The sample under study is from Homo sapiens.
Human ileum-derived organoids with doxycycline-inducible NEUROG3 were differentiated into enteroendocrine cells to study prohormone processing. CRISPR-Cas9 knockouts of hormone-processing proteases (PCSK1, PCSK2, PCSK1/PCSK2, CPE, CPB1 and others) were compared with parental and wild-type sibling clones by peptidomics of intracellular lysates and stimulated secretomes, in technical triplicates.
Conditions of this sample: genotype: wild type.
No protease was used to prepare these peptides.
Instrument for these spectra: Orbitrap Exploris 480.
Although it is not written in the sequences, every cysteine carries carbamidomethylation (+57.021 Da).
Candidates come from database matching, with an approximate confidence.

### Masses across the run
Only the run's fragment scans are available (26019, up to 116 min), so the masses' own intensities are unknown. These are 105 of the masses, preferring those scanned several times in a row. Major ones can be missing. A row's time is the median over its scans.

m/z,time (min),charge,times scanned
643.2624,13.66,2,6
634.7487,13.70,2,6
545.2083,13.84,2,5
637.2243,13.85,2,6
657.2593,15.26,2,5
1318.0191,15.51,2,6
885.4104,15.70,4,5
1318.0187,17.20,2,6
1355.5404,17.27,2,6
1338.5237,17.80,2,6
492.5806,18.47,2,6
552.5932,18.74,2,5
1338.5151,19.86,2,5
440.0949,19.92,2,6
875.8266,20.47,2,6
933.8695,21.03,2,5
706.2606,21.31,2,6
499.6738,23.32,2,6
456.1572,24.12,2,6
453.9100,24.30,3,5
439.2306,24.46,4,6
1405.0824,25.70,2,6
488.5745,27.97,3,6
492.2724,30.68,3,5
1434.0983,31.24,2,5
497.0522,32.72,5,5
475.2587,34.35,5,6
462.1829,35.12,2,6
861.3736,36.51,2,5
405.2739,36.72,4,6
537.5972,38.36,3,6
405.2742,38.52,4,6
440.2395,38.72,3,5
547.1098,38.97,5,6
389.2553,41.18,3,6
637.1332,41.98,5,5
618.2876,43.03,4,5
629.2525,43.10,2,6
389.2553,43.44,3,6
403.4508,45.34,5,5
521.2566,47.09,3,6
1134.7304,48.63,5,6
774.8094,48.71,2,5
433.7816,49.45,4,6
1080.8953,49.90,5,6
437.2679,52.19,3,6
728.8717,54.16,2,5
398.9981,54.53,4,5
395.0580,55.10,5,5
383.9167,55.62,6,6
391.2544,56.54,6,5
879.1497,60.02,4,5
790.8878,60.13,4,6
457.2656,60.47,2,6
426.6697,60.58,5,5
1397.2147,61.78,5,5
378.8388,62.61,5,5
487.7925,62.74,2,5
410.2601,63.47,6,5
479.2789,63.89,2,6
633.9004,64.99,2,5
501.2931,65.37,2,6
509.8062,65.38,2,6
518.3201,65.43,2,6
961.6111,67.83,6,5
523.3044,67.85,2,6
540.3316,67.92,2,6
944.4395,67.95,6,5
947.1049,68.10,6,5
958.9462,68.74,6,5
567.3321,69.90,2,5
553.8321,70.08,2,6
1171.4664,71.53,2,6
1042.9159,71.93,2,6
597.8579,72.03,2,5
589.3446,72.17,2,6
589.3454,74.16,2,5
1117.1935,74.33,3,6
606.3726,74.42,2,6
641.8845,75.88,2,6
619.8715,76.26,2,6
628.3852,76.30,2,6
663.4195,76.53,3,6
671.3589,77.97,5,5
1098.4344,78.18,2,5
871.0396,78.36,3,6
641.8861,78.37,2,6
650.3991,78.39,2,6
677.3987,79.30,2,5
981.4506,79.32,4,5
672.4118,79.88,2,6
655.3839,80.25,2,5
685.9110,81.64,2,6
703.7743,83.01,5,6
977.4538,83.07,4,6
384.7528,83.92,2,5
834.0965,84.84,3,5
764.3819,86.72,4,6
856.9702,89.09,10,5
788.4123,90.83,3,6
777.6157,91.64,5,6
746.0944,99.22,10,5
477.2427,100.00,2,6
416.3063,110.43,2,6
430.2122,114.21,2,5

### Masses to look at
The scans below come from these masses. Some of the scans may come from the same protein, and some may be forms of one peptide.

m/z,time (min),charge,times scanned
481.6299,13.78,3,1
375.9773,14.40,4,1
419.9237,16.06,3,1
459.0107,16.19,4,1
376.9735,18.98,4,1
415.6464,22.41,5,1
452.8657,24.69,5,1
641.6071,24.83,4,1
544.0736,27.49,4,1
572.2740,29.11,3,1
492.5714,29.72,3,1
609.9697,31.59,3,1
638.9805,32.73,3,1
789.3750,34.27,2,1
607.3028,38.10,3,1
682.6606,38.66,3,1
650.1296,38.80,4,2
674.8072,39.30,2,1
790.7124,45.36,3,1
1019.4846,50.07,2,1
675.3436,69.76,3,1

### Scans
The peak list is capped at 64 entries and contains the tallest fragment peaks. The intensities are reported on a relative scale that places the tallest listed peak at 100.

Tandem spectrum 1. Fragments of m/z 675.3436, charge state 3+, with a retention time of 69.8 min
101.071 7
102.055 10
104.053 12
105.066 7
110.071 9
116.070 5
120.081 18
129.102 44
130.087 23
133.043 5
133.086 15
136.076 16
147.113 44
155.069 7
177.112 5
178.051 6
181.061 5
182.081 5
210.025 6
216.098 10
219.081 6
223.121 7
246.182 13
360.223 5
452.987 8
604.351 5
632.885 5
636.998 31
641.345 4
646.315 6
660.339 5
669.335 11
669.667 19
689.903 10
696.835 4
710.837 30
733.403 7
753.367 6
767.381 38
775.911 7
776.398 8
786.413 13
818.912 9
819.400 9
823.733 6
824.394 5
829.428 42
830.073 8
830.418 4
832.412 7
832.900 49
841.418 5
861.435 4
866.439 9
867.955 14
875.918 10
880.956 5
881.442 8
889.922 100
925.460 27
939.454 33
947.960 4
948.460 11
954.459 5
Plausible peptides:
1. DMARQLREYQELMNVK | 99%
From: Keratin, type II cytoskeletal 8 (KRT8, P05787) (or a close relative)
Annotation: 101.071 = imm Q, 102.055 = imm E, 104.053 = imm M, 129.102 = y1-H2O, 130.087 = y1-NH3, 136.076 = imm Y, 147.113 = y1, 219.081 = a2, 246.182 = y2, 360.223 = y3, 604.351 = y5, 636.998 = y15 3+, 646.315 = b10 2+, 669.335 = p-H2O 3+, 669.667 = p-NH3 3+, 710.837 = b11 2+, 767.381 = b12 2+, 775.911 = y12 2+, 824.394 = b13-NH3 2+, 832.900 = b13 2+, 880.956 = y14-NH3 2+, 889.922 = b14 2+, 939.454 = b15 2+

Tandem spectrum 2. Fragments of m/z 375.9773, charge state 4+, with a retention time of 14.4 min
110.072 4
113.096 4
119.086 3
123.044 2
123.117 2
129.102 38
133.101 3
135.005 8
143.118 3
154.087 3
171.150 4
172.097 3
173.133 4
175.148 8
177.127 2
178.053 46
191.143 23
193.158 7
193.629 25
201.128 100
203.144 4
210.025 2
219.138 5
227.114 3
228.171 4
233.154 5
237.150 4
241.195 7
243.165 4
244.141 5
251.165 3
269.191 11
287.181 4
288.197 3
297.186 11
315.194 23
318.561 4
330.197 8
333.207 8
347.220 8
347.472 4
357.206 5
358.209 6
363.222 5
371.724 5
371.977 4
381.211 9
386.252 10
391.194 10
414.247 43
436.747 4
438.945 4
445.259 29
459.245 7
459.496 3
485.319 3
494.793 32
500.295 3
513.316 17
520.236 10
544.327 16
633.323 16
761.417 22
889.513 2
Plausible peptides:
1. SRAVVVKKIETRD | 99%
From: Keratin, type II cytoskeletal 8 (KRT8, P05787) (or a close relative)
Annotation: 227.114 = b2-NH3, 244.141 = b2, 287.181 = a3, 315.194 = y11 4+, 330.197 = y8 3+, 363.222 = y9 3+, 371.724 = p-NH3 4+, 371.977 = p-NH3 4+ 13C, 381.211 = y6 2+, 386.252 = a4, 391.194 = y3, 414.247 = b4, 436.747 = y7-NH3 2+, 445.259 = y7 2+, 485.319 = a5, 494.793 = y8 2+, 513.316 = b5, 520.236 = y4, 544.327 = y9 2+, 633.323 = y5, 761.417 = y6, 889.513 = y7

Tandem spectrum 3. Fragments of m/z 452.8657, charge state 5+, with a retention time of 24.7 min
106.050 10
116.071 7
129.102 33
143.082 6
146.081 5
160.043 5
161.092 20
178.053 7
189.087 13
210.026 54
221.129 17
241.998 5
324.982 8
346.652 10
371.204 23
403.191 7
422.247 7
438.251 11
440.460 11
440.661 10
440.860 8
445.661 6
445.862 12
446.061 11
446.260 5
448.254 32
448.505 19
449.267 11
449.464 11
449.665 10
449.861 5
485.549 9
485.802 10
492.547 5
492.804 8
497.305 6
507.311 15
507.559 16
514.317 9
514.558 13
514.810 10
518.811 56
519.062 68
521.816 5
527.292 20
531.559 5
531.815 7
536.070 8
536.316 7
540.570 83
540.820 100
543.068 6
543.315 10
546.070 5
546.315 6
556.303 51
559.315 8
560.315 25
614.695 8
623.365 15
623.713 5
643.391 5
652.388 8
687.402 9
Plausible peptides:
1. TSSSRAVVVKKIETRDGKLVS | 90%
From: Keratin, type II cytoskeletal 8 (KRT8, P05787) (or a close relative)
Annotation: 106.050 = y1, 161.092 = a2, 189.087 = b2, 438.251 = y8 2+, 449.267 = p-H2O 5+, 449.464 = p-NH3 5+, 449.665 = p-NH3 5+ 13C, 559.315 = y10 2+, 623.365 = y11 2+

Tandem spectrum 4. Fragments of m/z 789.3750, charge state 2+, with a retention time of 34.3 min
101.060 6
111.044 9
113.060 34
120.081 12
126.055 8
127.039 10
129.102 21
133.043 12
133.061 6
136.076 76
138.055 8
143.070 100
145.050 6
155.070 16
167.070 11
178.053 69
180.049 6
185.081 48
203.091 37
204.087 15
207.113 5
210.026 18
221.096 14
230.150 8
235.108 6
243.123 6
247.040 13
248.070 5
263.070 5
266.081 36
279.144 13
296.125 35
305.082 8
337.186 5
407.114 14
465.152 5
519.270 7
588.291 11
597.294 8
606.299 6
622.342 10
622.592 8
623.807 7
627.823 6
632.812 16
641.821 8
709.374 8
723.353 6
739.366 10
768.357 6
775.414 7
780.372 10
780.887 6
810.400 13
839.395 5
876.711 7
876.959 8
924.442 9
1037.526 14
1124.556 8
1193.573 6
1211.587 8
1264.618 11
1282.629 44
Plausible peptides:
1. TKTTSGYAGGLSSAYGG | 99%
From: Keratin, type II cytoskeletal 8 (KRT8, P05787) (or a close relative)
Annotation: 133.061 = y2, 136.076 = imm Y, 230.150 = b2, 296.125 = y3, 519.270 = b5, 597.294 = b13-H2O 2+, 606.299 = b13 2+, 632.812 = b14-H2O 2+, 641.821 = b14 2+, 723.353 = b15 2+, 739.366 = b7, 768.357 = y9, 780.372 = p-H2O 2+, 810.400 = b8, 839.395 = y10, 924.442 = b10, 1037.526 = b11, 1124.556 = b12, 1193.573 = b13-H2O, 1211.587 = b13, 1264.618 = b14-H2O, 1282.629 = b14

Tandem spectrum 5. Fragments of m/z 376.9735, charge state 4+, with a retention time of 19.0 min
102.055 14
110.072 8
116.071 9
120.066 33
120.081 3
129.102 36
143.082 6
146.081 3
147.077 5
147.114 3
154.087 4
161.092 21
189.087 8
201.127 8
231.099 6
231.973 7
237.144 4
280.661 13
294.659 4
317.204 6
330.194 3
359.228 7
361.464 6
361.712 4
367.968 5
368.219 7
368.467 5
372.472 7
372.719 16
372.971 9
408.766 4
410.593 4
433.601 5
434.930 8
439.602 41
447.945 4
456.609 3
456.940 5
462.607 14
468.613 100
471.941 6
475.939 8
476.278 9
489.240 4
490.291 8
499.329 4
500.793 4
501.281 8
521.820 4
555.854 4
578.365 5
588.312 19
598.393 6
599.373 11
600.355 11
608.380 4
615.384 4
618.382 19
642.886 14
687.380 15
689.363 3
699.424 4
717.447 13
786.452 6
Plausible peptides:
1. TSSSRAVVVKKIET | 99%
From: Keratin, type II cytoskeletal 8 (KRT8, P05787) (or a close relative)
Annotation: 102.055 = y1-H2O, 120.066 = y1, 161.092 = a2, 189.087 = b2, 231.099 = y2-H2O, 359.228 = y6 2+, 372.472 = p-H2O 4+, 372.719 = p-NH3 4+, 372.971 = p-NH3 4+ 13C, 408.766 = y7 2+, 410.593 = y11 3+, 439.602 = y12 3+, 462.607 = b13 3+, 468.613 = y13 3+, 490.291 = y4, 615.384 = y11 2+, 618.382 = y5, 689.363 = b7, 717.447 = y6

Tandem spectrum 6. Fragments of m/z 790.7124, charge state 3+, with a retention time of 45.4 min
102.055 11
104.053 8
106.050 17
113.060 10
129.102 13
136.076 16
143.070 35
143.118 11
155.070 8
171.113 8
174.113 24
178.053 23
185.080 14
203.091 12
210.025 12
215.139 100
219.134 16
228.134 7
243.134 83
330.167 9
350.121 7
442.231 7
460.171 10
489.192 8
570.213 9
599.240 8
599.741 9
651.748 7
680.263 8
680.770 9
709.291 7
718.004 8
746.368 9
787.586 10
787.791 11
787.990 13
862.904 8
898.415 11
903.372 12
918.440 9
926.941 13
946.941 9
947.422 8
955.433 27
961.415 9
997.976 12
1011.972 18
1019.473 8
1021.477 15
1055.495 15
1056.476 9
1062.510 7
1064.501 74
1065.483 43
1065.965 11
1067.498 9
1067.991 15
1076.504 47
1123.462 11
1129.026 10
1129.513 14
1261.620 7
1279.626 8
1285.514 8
Plausible peptides:
1. LESGMQNMSIHTKTTSGYAGGLS | 90%
From: Keratin, type II cytoskeletal 8 (KRT8, P05787) (or a close relative)
Annotation: 102.055 = imm E, 104.053 = imm M, 106.050 = y1, 136.076 = imm Y, 143.118 = int(GL-CO), 171.113 = int(GL), 215.139 = a2, 219.134 = y2, 228.134 = int(GGL), 243.134 = b2, 330.167 = b3, 862.904 = y17 2+, 918.440 = y18-NH3 2+, 926.941 = y18 2+, 1011.972 = y20-H2O 2+, 1019.473 = b19 2+, 1055.495 = y21-H2O 2+, 1064.501 = y21 2+, 1067.498 = b21-H2O 2+, 1067.991 = b21-NH3 2+, 1076.504 = b21 2+, 1129.026 = y22 2+, 1261.620 = y13-H2O, 1279.626 = y13

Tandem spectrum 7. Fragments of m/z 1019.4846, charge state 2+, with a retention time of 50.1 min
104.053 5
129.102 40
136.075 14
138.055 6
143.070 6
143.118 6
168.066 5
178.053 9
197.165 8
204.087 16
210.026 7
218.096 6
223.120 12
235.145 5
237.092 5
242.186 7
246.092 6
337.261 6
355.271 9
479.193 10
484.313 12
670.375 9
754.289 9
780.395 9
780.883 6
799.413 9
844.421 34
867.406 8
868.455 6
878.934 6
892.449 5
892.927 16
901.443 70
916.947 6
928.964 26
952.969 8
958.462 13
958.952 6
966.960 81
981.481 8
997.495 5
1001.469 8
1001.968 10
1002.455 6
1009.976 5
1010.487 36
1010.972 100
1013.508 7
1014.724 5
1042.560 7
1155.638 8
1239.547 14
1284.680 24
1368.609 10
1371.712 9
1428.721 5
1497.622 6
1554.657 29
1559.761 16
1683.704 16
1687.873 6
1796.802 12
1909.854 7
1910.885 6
Plausible peptides:
1. KLLEGEESRLESGMQNMS | 99%
From: Keratin, type II cytoskeletal 8 (KRT8, P05787) (or a close relative)
Annotation: 104.053 = imm M, 218.096 = int(NM-CO), 237.092 = y2, 242.186 = b2, 246.092 = int(NM), 337.261 = b3-H2O, 355.271 = b3, 479.193 = y4, 484.313 = b4, 670.375 = b6, 754.289 = y7, 780.395 = b14 2+, 799.413 = b7, 844.421 = b15 2+, 868.455 = b8-H2O, 892.449 = b16-H2O 2+, 892.927 = b16-NH3 2+, 901.443 = b16 2+, 958.462 = b17-NH3 2+, 966.960 = b17 2+, 1010.487 = p-H2O 2+, 1010.972 = p-NH3 2+, 1042.560 = b9, 1155.638 = b10, 1239.547 = y11, 1284.680 = b11, 1368.609 = y12, 1371.712 = b12, 1428.721 = b13, 1497.622 = y13, 1554.657 = y14, 1559.761 = b14, 1683.704 = y15, 1796.802 = y16, 1909.854 = y17

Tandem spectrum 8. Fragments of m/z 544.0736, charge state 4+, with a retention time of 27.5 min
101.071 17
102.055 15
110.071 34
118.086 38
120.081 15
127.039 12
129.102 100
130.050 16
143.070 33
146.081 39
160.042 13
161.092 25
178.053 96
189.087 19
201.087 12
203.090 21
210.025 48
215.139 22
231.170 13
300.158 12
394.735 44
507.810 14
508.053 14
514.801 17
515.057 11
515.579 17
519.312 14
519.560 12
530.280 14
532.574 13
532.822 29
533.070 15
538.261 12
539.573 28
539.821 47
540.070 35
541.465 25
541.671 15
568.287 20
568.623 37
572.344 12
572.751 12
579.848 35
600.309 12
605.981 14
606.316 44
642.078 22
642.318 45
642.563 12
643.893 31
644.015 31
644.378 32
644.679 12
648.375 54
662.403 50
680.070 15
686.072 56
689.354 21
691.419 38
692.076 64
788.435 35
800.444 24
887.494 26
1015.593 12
Compared with scan 3, this peptide measures about 87.03 Da lighter. Shared peaks include that scan's b2. Shifted by that mass, divided by the ion's charge: scan 3's y8 2+ to 394.735 (y7 2+ here), y11 2+ to 579.848 (y10 2+ here).
Plausible peptides:
1. TSSSRAVVVKKIETRDGKLV | 99%
From: Keratin, type II cytoskeletal 8 (KRT8, P05787) (or a close relative)
Annotation: 102.055 = imm E, 118.086 = y1, 161.092 = a2, 189.087 = b2, 231.170 = y2, 394.735 = y7 2+, 539.573 = p-H2O 4+, 539.821 = p-NH3 4+, 540.070 = p-NH3 4+ 13C, 572.344 = b11 2+, 579.848 = y10 2+, 643.893 = y11 2+, 648.375 = b18 3+, 662.403 = y18 3+, 686.072 = b19 3+, 689.354 = b7, 691.419 = y19 3+, 788.435 = b8, 887.494 = b9, 1015.593 = b10

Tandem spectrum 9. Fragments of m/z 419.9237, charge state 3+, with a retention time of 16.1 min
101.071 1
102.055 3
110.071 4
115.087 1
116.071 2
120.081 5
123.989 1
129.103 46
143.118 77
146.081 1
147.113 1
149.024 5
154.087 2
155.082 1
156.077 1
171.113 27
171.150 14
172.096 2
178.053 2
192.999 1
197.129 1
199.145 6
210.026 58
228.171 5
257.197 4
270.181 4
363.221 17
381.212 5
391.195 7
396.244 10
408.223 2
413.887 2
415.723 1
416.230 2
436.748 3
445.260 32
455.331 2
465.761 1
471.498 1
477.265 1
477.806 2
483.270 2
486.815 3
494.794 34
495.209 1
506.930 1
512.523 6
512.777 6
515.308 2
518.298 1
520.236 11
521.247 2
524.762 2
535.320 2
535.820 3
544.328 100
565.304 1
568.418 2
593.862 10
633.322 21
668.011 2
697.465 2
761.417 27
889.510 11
Relative to scan 2, the neutral mass is about 243.13 Da lighter. The peaks in common include scan 2's y5, y6, y6 2+, y7, y7 2+, y8 2+, y9 2+ and y9 3+. Moved by the same mass: that scan's b4 to 171.113 (b2 here), b5 to 270.181 (b3 here).
Plausible peptides:
1. AVVVKKIETRD | 99%
From: Keratin, type II cytoskeletal 8 (KRT8, P05787) (or a close relative)
Annotation: 102.055 = imm E, 143.118 = a2, 171.113 = b2, 171.150 = int(VV-CO), 199.145 = int(VV), 228.171 = int(VK), 257.197 = int(KK), 270.181 = b3, 363.221 = y9 3+, 381.212 = y6 2+, 391.195 = y3, 396.244 = y10 3+, 436.748 = y7-NH3 2+, 445.260 = y7 2+, 494.794 = y8 2+, 520.236 = y4, 535.320 = y9-H2O 2+, 535.820 = y9-NH3 2+, 544.328 = y9 2+, 593.862 = y10 2+, 633.322 = y5, 761.417 = y6, 889.510 = y7

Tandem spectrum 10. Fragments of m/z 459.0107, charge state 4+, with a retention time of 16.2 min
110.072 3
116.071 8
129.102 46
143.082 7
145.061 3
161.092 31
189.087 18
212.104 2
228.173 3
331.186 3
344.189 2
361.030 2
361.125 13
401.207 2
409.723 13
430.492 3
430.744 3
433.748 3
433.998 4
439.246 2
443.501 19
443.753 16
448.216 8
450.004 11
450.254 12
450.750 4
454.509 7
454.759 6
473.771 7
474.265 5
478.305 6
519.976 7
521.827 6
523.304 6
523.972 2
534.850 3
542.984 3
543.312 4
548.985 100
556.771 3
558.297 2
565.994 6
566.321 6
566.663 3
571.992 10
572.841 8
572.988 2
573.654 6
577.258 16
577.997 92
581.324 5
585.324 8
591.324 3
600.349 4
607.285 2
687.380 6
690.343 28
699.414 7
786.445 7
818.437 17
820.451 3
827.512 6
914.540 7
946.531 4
Relative to scan 5, the neutral mass is about 328.15 Da heavier. Recurring here: scan 5's b2. Shifted by that mass, divided by the ion's charge: that scan's y1 to 448.216 (y4 here), y4 to 818.437 (y7 here), y5 to 946.531 (y8 here), y6 2+ to 523.304 (y9 2+ here), y7 2+ to 572.841 (y10 2+ here).
Plausible peptides:
1. TSSSRAVVVKKIETRDG | 99%
From: Keratin, type II cytoskeletal 8 (KRT8, P05787) (or a close relative)
Annotation: 161.092 = a2, 189.087 = b2, 228.173 = int(VK), 401.207 = y7-NH3 2+, 409.723 = y7 2+, 433.748 = y16 4+, 433.998 = y16 4+ 13C, 448.216 = y4, 454.509 = p-H2O 4+, 454.759 = p-NH3 4+, 473.771 = y8 2+, 519.976 = y14 3+, 523.304 = y9 2+, 548.985 = y15 3+, 572.841 = y10 2+, 577.258 = y5, 577.997 = y16 3+, 690.343 = y6, 818.437 = y7, 946.531 = y8

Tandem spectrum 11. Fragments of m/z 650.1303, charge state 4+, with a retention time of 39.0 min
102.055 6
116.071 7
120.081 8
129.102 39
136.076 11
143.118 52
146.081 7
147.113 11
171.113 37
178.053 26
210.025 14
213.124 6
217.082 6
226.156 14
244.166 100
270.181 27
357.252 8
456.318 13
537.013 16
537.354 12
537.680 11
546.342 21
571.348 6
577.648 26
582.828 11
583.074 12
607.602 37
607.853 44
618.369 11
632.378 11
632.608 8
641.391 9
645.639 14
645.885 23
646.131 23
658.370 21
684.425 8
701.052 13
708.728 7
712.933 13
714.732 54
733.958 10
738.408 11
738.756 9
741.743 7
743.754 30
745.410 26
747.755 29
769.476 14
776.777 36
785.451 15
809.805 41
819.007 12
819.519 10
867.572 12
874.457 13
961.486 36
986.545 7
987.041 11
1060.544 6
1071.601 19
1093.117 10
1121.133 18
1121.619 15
Compared with scan 9, the neutral mass is about 1339.74 Da heavier. The peaks in common include that scan's b2 and b3. Moved by the same mass, divided by the ion's charge: that scan's y9 3+ to 809.805 (y22 3+ here).
Plausible peptides:
1. AVVVKKIETRDGKLVSESSDVLPK | 99%
From: Keratin, type II cytoskeletal 8 (KRT8, P05787) (or a close relative)
Annotation: 102.055 = imm E, 129.102 = y1-H2O, 143.118 = a2, 147.113 = y1, 171.113 = b2, 217.082 = int(SE), 226.156 = y2-H2O, 244.166 = y2, 270.181 = b3, 357.252 = y3, 456.318 = y4, 546.342 = b15 3+, 571.348 = y5, 577.648 = y16 3+, 607.602 = y22 4+, 607.853 = y22 4+ 13C, 618.369 = b17 3+, 701.052 = y19 3+, 712.933 = b13 2+, 714.732 = b20 3+, 743.754 = y20 3+, 745.410 = y7, 747.755 = b21 3+, 769.476 = b14 2+, 776.777 = y21 3+, 785.451 = b22 3+, 809.805 = y22 3+, 819.007 = b15 2+, 867.572 = b8, 874.457 = y8, 961.486 = y9, 987.041 = y18 2+, 1060.544 = y10, 1071.601 = b20 2+, 1121.133 = b21 2+

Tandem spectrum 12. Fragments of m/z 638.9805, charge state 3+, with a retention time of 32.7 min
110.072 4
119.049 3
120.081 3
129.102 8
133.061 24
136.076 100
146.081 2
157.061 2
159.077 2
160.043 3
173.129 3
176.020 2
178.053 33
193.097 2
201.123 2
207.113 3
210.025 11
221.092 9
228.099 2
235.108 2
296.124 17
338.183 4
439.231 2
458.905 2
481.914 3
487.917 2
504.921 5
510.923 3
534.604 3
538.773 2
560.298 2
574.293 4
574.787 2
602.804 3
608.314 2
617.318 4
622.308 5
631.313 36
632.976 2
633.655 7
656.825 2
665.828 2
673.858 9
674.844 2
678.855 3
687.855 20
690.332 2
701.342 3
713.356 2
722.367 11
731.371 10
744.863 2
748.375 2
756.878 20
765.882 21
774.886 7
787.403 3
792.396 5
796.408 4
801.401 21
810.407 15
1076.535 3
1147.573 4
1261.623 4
Relative to scan 4, this peptide measures about 337.18 Da heavier. Recurring here: scan 4's y2 and y3. Shifted by that mass, divided by the ion's charge: that scan's b7 to 1076.535 (b10 here), b8 to 1147.573 (b11 here), b10 to 1261.623 (b13 here), b13 2+ to 774.886 (b16 2+ here), b14 2+ to 810.407 (b17 2+ here).
Plausible peptides:
1. SIHTKTTSGYAGGLSSAYGG | 99%
From: Keratin, type II cytoskeletal 8 (KRT8, P05787) (or a close relative)
Annotation: 110.072 = imm H, 133.061 = y2, 136.076 = imm Y, 159.077 = int(SA), 173.129 = a2, 193.097 = int(GY-CO), 201.123 = b2, 207.113 = int(YA-CO), 221.092 = int(GY), 235.108 = int(YA), 296.124 = y3, 338.183 = b3, 439.231 = b4, 538.773 = b10 2+, 574.293 = b11 2+, 602.804 = b12 2+, 622.308 = b13-H2O 2+, 631.313 = b13 2+, 632.976 = p-H2O 3+, 678.855 = b14-H2O 2+, 687.855 = b14 2+, 722.367 = b15-H2O 2+, 731.371 = b15 2+, 765.882 = b16-H2O 2+, 774.886 = b16 2+, 801.401 = b17-H2O 2+, 810.407 = b17 2+, 1076.535 = b10, 1147.573 = b11, 1261.623 = b13

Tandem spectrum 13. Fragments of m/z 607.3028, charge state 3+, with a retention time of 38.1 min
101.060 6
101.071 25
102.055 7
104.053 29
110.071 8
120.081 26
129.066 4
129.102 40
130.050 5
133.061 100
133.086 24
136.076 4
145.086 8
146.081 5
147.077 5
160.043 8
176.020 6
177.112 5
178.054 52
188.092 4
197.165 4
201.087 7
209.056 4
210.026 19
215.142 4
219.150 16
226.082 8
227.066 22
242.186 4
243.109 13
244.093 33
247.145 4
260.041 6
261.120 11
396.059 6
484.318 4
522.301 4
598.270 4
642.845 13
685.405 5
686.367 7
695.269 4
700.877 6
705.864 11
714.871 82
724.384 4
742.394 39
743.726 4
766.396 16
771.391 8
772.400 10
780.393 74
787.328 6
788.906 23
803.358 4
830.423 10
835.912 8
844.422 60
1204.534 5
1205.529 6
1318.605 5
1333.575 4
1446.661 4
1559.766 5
Against scan 7, this peptide measures about 218.07 Da lighter. Shared peaks include scan 7's b2, b4, b14, b14 2+ and b15 2+. Moved by the same mass: that scan's y4 to 261.120 (y2 here).
Plausible peptides:
1. KLLEGEESRLESGMQN | 90%
From: Keratin, type II cytoskeletal 8 (KRT8, P05787) (or a close relative)
Annotation: 101.071 = imm Q, 102.055 = imm E, 104.053 = imm M, 133.061 = y1, 242.186 = b2, 243.109 = y2-H2O, 244.093 = y2-NH3, 261.120 = y2, 484.318 = b4, 642.845 = b11 2+, 686.367 = b12 2+, 705.864 = b13-H2O 2+, 714.871 = b13 2+, 771.391 = b14-H2O 2+, 780.393 = b14 2+, 835.912 = b15-NH3 2+, 844.422 = b15 2+, 1559.766 = b14

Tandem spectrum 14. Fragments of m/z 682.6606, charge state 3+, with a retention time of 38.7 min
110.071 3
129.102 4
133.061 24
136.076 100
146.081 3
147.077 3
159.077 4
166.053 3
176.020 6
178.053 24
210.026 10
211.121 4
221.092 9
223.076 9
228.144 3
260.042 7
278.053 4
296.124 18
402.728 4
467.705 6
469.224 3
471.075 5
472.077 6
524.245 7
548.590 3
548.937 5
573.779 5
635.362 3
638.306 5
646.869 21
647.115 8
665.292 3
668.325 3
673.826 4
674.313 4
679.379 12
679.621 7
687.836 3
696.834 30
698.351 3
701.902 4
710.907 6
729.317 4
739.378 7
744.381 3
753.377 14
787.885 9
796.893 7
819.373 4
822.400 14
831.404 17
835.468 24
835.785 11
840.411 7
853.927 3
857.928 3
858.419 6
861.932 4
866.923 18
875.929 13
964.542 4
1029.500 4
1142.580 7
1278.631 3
Against scan 12, this peptide measures about 131.04 Da heavier. The peaks in common include scan 12's y2 and y3. Moved by the same mass, divided by the ion's charge: that scan's b3 to 469.224 (b4 here), b12 2+ to 668.325 (b13 2+ here), b13 2+ to 696.834 (b14 2+ here), b14 2+ to 753.377 (b15 2+ here), b15 2+ to 796.893 (b16 2+ here).
Plausible peptides:
1. MSIHTKTTSGYAGGLSSAYGG | 90%
From: Keratin, type II cytoskeletal 8 (KRT8, P05787) (or a close relative)
Annotation: 110.071 = imm H, 133.061 = y2, 136.076 = imm Y, 159.077 = int(SA), 221.092 = int(GY), 296.124 = y3, 469.224 = b4, 668.325 = b13 2+, 687.836 = b14-H2O 2+, 696.834 = b14 2+, 753.377 = b15 2+, 787.885 = b16-H2O 2+, 796.893 = b16 2+, 831.404 = b17-H2O 2+, 840.411 = b17 2+, 866.923 = b18-H2O 2+, 875.929 = b18 2+

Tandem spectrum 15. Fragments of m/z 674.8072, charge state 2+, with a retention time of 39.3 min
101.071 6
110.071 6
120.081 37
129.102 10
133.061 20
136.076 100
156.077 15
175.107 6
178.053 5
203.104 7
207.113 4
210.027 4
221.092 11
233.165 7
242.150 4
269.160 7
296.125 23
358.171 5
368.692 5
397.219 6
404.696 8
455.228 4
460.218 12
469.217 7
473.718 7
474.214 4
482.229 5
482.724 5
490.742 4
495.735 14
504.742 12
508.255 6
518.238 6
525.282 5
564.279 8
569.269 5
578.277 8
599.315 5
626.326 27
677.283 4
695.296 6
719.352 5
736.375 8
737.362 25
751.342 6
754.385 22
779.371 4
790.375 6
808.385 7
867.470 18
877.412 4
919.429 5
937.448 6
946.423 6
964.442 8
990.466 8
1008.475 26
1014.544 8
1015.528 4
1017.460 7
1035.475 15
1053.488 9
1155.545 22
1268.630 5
Relative to scan 4, the neutral mass is about 229.14 Da lighter. Recurring here: scan 4's y2 and y3. Shifted by that mass: that scan's b10 to 695.296 (b8 here), b11 to 808.385 (b9 here), b14 to 1053.488 (b12 here).
Plausible peptides:
1. TTSGYAGGLSSAYGG | 90%
From: Keratin, type II cytoskeletal 8 (KRT8, P05787) (or a close relative)
Annotation: 133.061 = y2, 136.076 = imm Y, 175.107 = a2, 203.104 = b2, 296.125 = y3, 695.296 = b8, 790.375 = b9-H2O, 808.385 = b9, 877.412 = b10-H2O, 964.442 = b11-H2O, 1035.475 = b12-H2O, 1053.488 = b12

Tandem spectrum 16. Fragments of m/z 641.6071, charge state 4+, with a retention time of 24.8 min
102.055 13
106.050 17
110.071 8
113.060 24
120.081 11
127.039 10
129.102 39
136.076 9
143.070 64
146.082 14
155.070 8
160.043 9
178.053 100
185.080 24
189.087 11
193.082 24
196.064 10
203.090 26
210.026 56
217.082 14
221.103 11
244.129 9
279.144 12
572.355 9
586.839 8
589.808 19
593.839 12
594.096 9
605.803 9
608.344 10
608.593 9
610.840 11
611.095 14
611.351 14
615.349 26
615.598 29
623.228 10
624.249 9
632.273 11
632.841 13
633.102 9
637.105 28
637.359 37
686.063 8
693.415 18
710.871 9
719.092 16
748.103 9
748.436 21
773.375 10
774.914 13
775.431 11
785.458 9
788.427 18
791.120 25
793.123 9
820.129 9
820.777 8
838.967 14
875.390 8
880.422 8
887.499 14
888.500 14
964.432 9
Compared with scan 3, this peptide measures about 303.11 Da heavier. Shared peaks include that scan's b2 and y1. Shifted by that mass, divided by the ion's charge: that scan's y8 2+ to 589.808 (y11 2+ here), y10 2+ to 710.871 (y13 2+ here), y11 2+ to 774.914 (y14 2+ here).
Plausible peptides:
1. TSSSRAVVVKKIETRDGKLVSESS | 90%
From: Keratin, type II cytoskeletal 8 (KRT8, P05787) (or a close relative)
Annotation: 102.055 = imm E, 106.050 = y1, 189.087 = b2, 193.082 = y2, 572.355 = b11 2+, 589.808 = y11 2+, 637.105 = p-H2O 4+, 637.359 = p-NH3 4+, 686.063 = b19 3+, 693.415 = b13 2+, 710.871 = y13 2+, 719.092 = b20 3+, 748.103 = b21 3+, 748.436 = b21 3+ 13C, 774.914 = y14 2+, 788.427 = b8, 791.120 = b22 3+, 820.129 = b23 3+, 838.967 = y15 2+, 887.499 = b9, 888.500 = y16 2+

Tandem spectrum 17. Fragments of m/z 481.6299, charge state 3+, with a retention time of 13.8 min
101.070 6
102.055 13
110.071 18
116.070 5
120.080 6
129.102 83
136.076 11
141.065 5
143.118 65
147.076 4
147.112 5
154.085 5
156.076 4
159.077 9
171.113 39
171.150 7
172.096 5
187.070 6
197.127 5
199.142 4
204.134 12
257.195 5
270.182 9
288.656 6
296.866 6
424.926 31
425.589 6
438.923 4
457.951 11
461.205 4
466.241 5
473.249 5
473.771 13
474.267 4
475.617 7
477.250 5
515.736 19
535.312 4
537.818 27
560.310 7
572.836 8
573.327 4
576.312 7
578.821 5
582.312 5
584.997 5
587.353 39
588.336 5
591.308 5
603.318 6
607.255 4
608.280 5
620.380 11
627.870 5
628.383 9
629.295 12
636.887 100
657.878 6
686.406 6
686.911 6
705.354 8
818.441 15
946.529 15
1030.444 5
Against scan 9, the neutral mass is about 185.12 Da heavier. Recurring here: that scan's b2 and b3. Moved by the same mass, divided by the ion's charge: that scan's y3 to 576.312 (y5 here), y4 to 705.354 (y6 here), y5 to 818.441 (y7 here), y6 to 946.529 (y8 here), y6 2+ to 473.771 (y8 2+ here).
Plausible peptides:
1. AVVVKKIETRDGK | 99%
From: Keratin, type II cytoskeletal 8 (KRT8, P05787) (or a close relative)
Annotation: 102.055 = imm E, 129.102 = y1-H2O, 143.118 = a2, 147.112 = y1, 171.113 = b2, 204.134 = y2, 257.195 = int(KK), 270.182 = b3, 288.656 = y5 2+, 424.926 = y11 3+, 457.951 = y12 3+, 473.771 = y8 2+, 537.818 = y9 2+, 576.312 = y5, 587.353 = y10 2+, 620.380 = b11 2+, 636.887 = y11 2+, 705.354 = y6, 818.441 = y7, 946.529 = y8

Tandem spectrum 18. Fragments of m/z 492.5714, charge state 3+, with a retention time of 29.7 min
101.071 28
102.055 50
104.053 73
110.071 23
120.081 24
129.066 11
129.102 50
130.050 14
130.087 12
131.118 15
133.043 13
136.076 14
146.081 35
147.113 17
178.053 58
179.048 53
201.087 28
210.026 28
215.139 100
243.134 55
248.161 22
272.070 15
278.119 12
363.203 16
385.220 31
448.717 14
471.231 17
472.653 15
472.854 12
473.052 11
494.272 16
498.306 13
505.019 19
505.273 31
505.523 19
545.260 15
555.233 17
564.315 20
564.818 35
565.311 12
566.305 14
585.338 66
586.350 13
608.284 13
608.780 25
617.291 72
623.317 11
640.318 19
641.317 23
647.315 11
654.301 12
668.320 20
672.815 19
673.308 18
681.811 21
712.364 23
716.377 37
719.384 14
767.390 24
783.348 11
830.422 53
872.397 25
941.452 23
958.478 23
Relative to scan 6, this peptide measures about 894.42 Da lighter. Recurring here: that scan's b2. Moved by the same mass, divided by the ion's charge: that scan's y21 2+ to 617.291 (y11 2+ here), y22 2+ to 681.811 (y12 2+ here).
Plausible peptides:
1. LESGMQNMSIHTK | 99%
From: Keratin, type II cytoskeletal 8 (KRT8, P05787) (or a close relative)
Annotation: 101.071 = imm Q, 102.055 = imm E, 104.053 = imm M, 110.071 = imm H, 129.102 = y1-H2O, 130.087 = y1-NH3, 147.113 = y1, 215.139 = a2, 243.134 = b2, 248.161 = y2, 385.220 = y3, 471.231 = y8-NH3 2+, 498.306 = y4, 545.260 = y9 2+, 585.338 = y5, 608.284 = y11-H2O 2+, 608.780 = y11-NH3 2+, 617.291 = y11 2+, 681.811 = y12 2+, 716.377 = y6, 830.422 = y7, 941.452 = y8-NH3, 958.478 = y8

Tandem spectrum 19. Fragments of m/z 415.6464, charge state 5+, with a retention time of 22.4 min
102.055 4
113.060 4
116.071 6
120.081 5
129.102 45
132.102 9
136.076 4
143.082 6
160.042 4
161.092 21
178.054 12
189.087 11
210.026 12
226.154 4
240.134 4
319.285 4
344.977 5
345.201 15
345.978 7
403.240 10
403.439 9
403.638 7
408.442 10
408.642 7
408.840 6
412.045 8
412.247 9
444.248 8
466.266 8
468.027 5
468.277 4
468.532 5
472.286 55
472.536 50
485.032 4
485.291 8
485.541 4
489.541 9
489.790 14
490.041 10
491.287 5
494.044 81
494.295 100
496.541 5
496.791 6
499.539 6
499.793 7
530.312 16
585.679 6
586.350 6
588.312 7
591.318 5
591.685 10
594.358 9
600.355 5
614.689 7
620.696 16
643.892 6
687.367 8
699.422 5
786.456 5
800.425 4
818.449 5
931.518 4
Against scan 8, this peptide measures about 99.07 Da lighter. Recurring here: scan 8's b2. Shifted by that mass, divided by the ion's charge: scan 8's y2 to 132.102 (y1 here), y7 2+ to 345.201 (y6 2+ here), y10 2+ to 530.312 (y9 2+ here), y11 2+ to 594.358 (y10 2+ here).
Plausible peptides:
1. TSSSRAVVVKKIETRDGKL | 99%
From: Keratin, type II cytoskeletal 8 (KRT8, P05787) (or a close relative)
Annotation: 102.055 = imm E, 132.102 = y1, 161.092 = a2, 189.087 = b2, 345.201 = y6 2+, 412.045 = p-H2O 5+, 412.247 = p-NH3 5+, 444.248 = b9 2+, 466.266 = y8 2+, 499.793 = b10-NH3 2+, 530.312 = y9 2+, 594.358 = y10 2+, 600.355 = y16 3+, 643.892 = y11 2+, 800.425 = y7-H2O, 818.449 = y7, 931.518 = y8

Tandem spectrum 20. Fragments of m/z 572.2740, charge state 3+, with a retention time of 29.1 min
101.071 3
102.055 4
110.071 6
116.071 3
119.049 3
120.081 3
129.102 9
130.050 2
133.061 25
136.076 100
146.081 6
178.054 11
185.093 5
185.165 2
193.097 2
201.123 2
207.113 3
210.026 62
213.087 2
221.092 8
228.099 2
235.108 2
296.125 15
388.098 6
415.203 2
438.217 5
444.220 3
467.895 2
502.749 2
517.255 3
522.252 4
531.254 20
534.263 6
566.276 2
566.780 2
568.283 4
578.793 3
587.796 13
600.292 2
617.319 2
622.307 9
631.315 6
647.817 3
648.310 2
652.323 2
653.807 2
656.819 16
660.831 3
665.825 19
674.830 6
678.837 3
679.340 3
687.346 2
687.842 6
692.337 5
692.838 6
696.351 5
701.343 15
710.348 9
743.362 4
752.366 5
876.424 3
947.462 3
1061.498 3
Compared with scan 4, the neutral mass is about 137.06 Da heavier. Recurring here: scan 4's y2 and y3. Moved by the same mass, divided by the ion's charge: that scan's b7 to 876.424 (b8 here), b8 to 947.462 (b9 here), b10 to 1061.498 (b11 here), b13 2+ to 674.830 (b14 2+ here), b14 2+ to 710.348 (b15 2+ here).
Plausible peptides:
1. HTKTTSGYAGGLSSAYGG | 99%
From: Keratin, type II cytoskeletal 8 (KRT8, P05787) (or a close relative)
Annotation: 110.071 = imm H, 133.061 = y2, 136.076 = imm Y, 193.097 = int(GY-CO), 201.123 = int(LS), 207.113 = int(YA-CO), 221.092 = int(GY), 235.108 = int(YA), 296.125 = y3, 502.749 = b10 2+, 522.252 = b11-H2O 2+, 531.254 = b11 2+, 566.276 = p-H2O 3+, 578.793 = b12-H2O 2+, 587.796 = b12 2+, 622.307 = b13-H2O 2+, 631.315 = b13 2+, 665.825 = b14-H2O 2+, 674.830 = b14 2+, 701.343 = b15-H2O 2+, 710.348 = b15 2+, 876.424 = b8, 947.462 = b9, 1061.498 = b11

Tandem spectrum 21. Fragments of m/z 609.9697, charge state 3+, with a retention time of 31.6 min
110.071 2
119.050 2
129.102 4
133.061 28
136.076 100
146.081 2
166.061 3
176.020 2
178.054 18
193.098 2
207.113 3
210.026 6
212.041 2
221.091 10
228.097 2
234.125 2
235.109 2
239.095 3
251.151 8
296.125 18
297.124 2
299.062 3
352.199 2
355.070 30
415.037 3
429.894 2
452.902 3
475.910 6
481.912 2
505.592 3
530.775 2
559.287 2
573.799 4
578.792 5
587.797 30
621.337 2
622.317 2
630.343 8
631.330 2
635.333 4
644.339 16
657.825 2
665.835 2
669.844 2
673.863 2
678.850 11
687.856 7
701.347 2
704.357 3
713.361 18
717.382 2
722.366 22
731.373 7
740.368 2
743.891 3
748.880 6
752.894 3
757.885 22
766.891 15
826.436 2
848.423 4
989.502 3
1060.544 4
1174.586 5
Compared with scan 12, this peptide measures about 87.03 Da lighter. Shared peaks include that scan's y2 and y3. Moved by the same mass, divided by the ion's charge: that scan's b3 to 251.151 (b2 here), b4 to 352.199 (b3 here), b10 to 989.502 (b9 here), b11 to 1060.544 (b10 here), b11 2+ to 530.775 (b10 2+ here).
Plausible peptides:
1. IHTKTTSGYAGGLSSAYGG | 99%
From: Keratin, type II cytoskeletal 8 (KRT8, P05787) (or a close relative)
Annotation: 110.071 = imm H, 133.061 = y2, 136.076 = imm Y, 193.098 = int(GY-CO), 207.113 = int(YA-CO), 221.091 = int(GY), 235.109 = int(YA), 251.151 = b2, 296.125 = y3, 352.199 = b3, 530.775 = b10 2+, 559.287 = b11 2+, 578.792 = b12-H2O 2+, 587.797 = b12 2+, 635.333 = b13-H2O 2+, 644.339 = b13 2+, 678.850 = b14-H2O 2+, 687.856 = b14 2+, 722.366 = b15-H2O 2+, 731.373 = b15 2+, 757.885 = b16-H2O 2+, 766.891 = b16 2+, 826.436 = b8, 848.423 = b17 2+, 989.502 = b9, 1060.544 = b10, 1174.586 = b12

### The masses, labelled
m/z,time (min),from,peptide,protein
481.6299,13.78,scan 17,AVVVKKIETRDGK,KRT8 (or a close relative)
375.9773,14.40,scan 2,SRAVVVKKIETRD,KRT8 (or a close relative)
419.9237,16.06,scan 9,AVVVKKIETRD,KRT8 (or a close relative)
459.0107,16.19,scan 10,TSSSRAVVVKKIETRDG,KRT8 (or a close relative)
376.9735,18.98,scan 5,TSSSRAVVVKKIET,KRT8 (or a close relative)
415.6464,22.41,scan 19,TSSSRAVVVKKIETRDGKL,KRT8 (or a close relative)
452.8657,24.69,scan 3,TSSSRAVVVKKIETRDGKLVS,KRT8 (or a close relative)
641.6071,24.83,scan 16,TSSSRAVVVKKIETRDGKLVSESS,KRT8 (or a close relative)
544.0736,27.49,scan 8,TSSSRAVVVKKIETRDGKLV,KRT8 (or a close relative)
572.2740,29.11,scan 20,HTKTTSGYAGGLSSAYGG,KRT8 (or a close relative)
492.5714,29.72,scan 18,LESGMQNMSIHTK,KRT8 (or a close relative)
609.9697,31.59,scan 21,IHTKTTSGYAGGLSSAYGG,KRT8 (or a close relative)
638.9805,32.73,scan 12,SIHTKTTSGYAGGLSSAYGG,KRT8 (or a close relative)
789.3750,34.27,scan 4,TKTTSGYAGGLSSAYGG,KRT8 (or a close relative)
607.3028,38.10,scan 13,KLLEGEESRLESGMQN,KRT8 (or a close relative)
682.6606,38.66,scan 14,MSIHTKTTSGYAGGLSSAYGG,KRT8 (or a close relative)
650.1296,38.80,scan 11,AVVVKKIETRDGKLVSESSDVLPK,KRT8 (or a close relative)
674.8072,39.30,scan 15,TTSGYAGGLSSAYGG,KRT8 (or a close relative)
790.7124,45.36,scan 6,LESGMQNMSIHTKTTSGYAGGLS,KRT8 (or a close relative)
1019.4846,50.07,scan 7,KLLEGEESRLESGMQNMS,KRT8 (or a close relative)
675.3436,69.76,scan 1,DMARQLREYQELMNVK,KRT8 (or a close relative)

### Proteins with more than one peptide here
- Scans 1, 2, 3, 4, 5, 6, 7, 8, 9, 10, 11, 12, 13, 14, 15, 16, 17, 18, 19, 20 and 21: 21 peptides of Keratin, type II cytoskeletal 8 (KRT8, P05787). These scans cover residues 366-381, 393-429 and 455-483 of its 483 residues.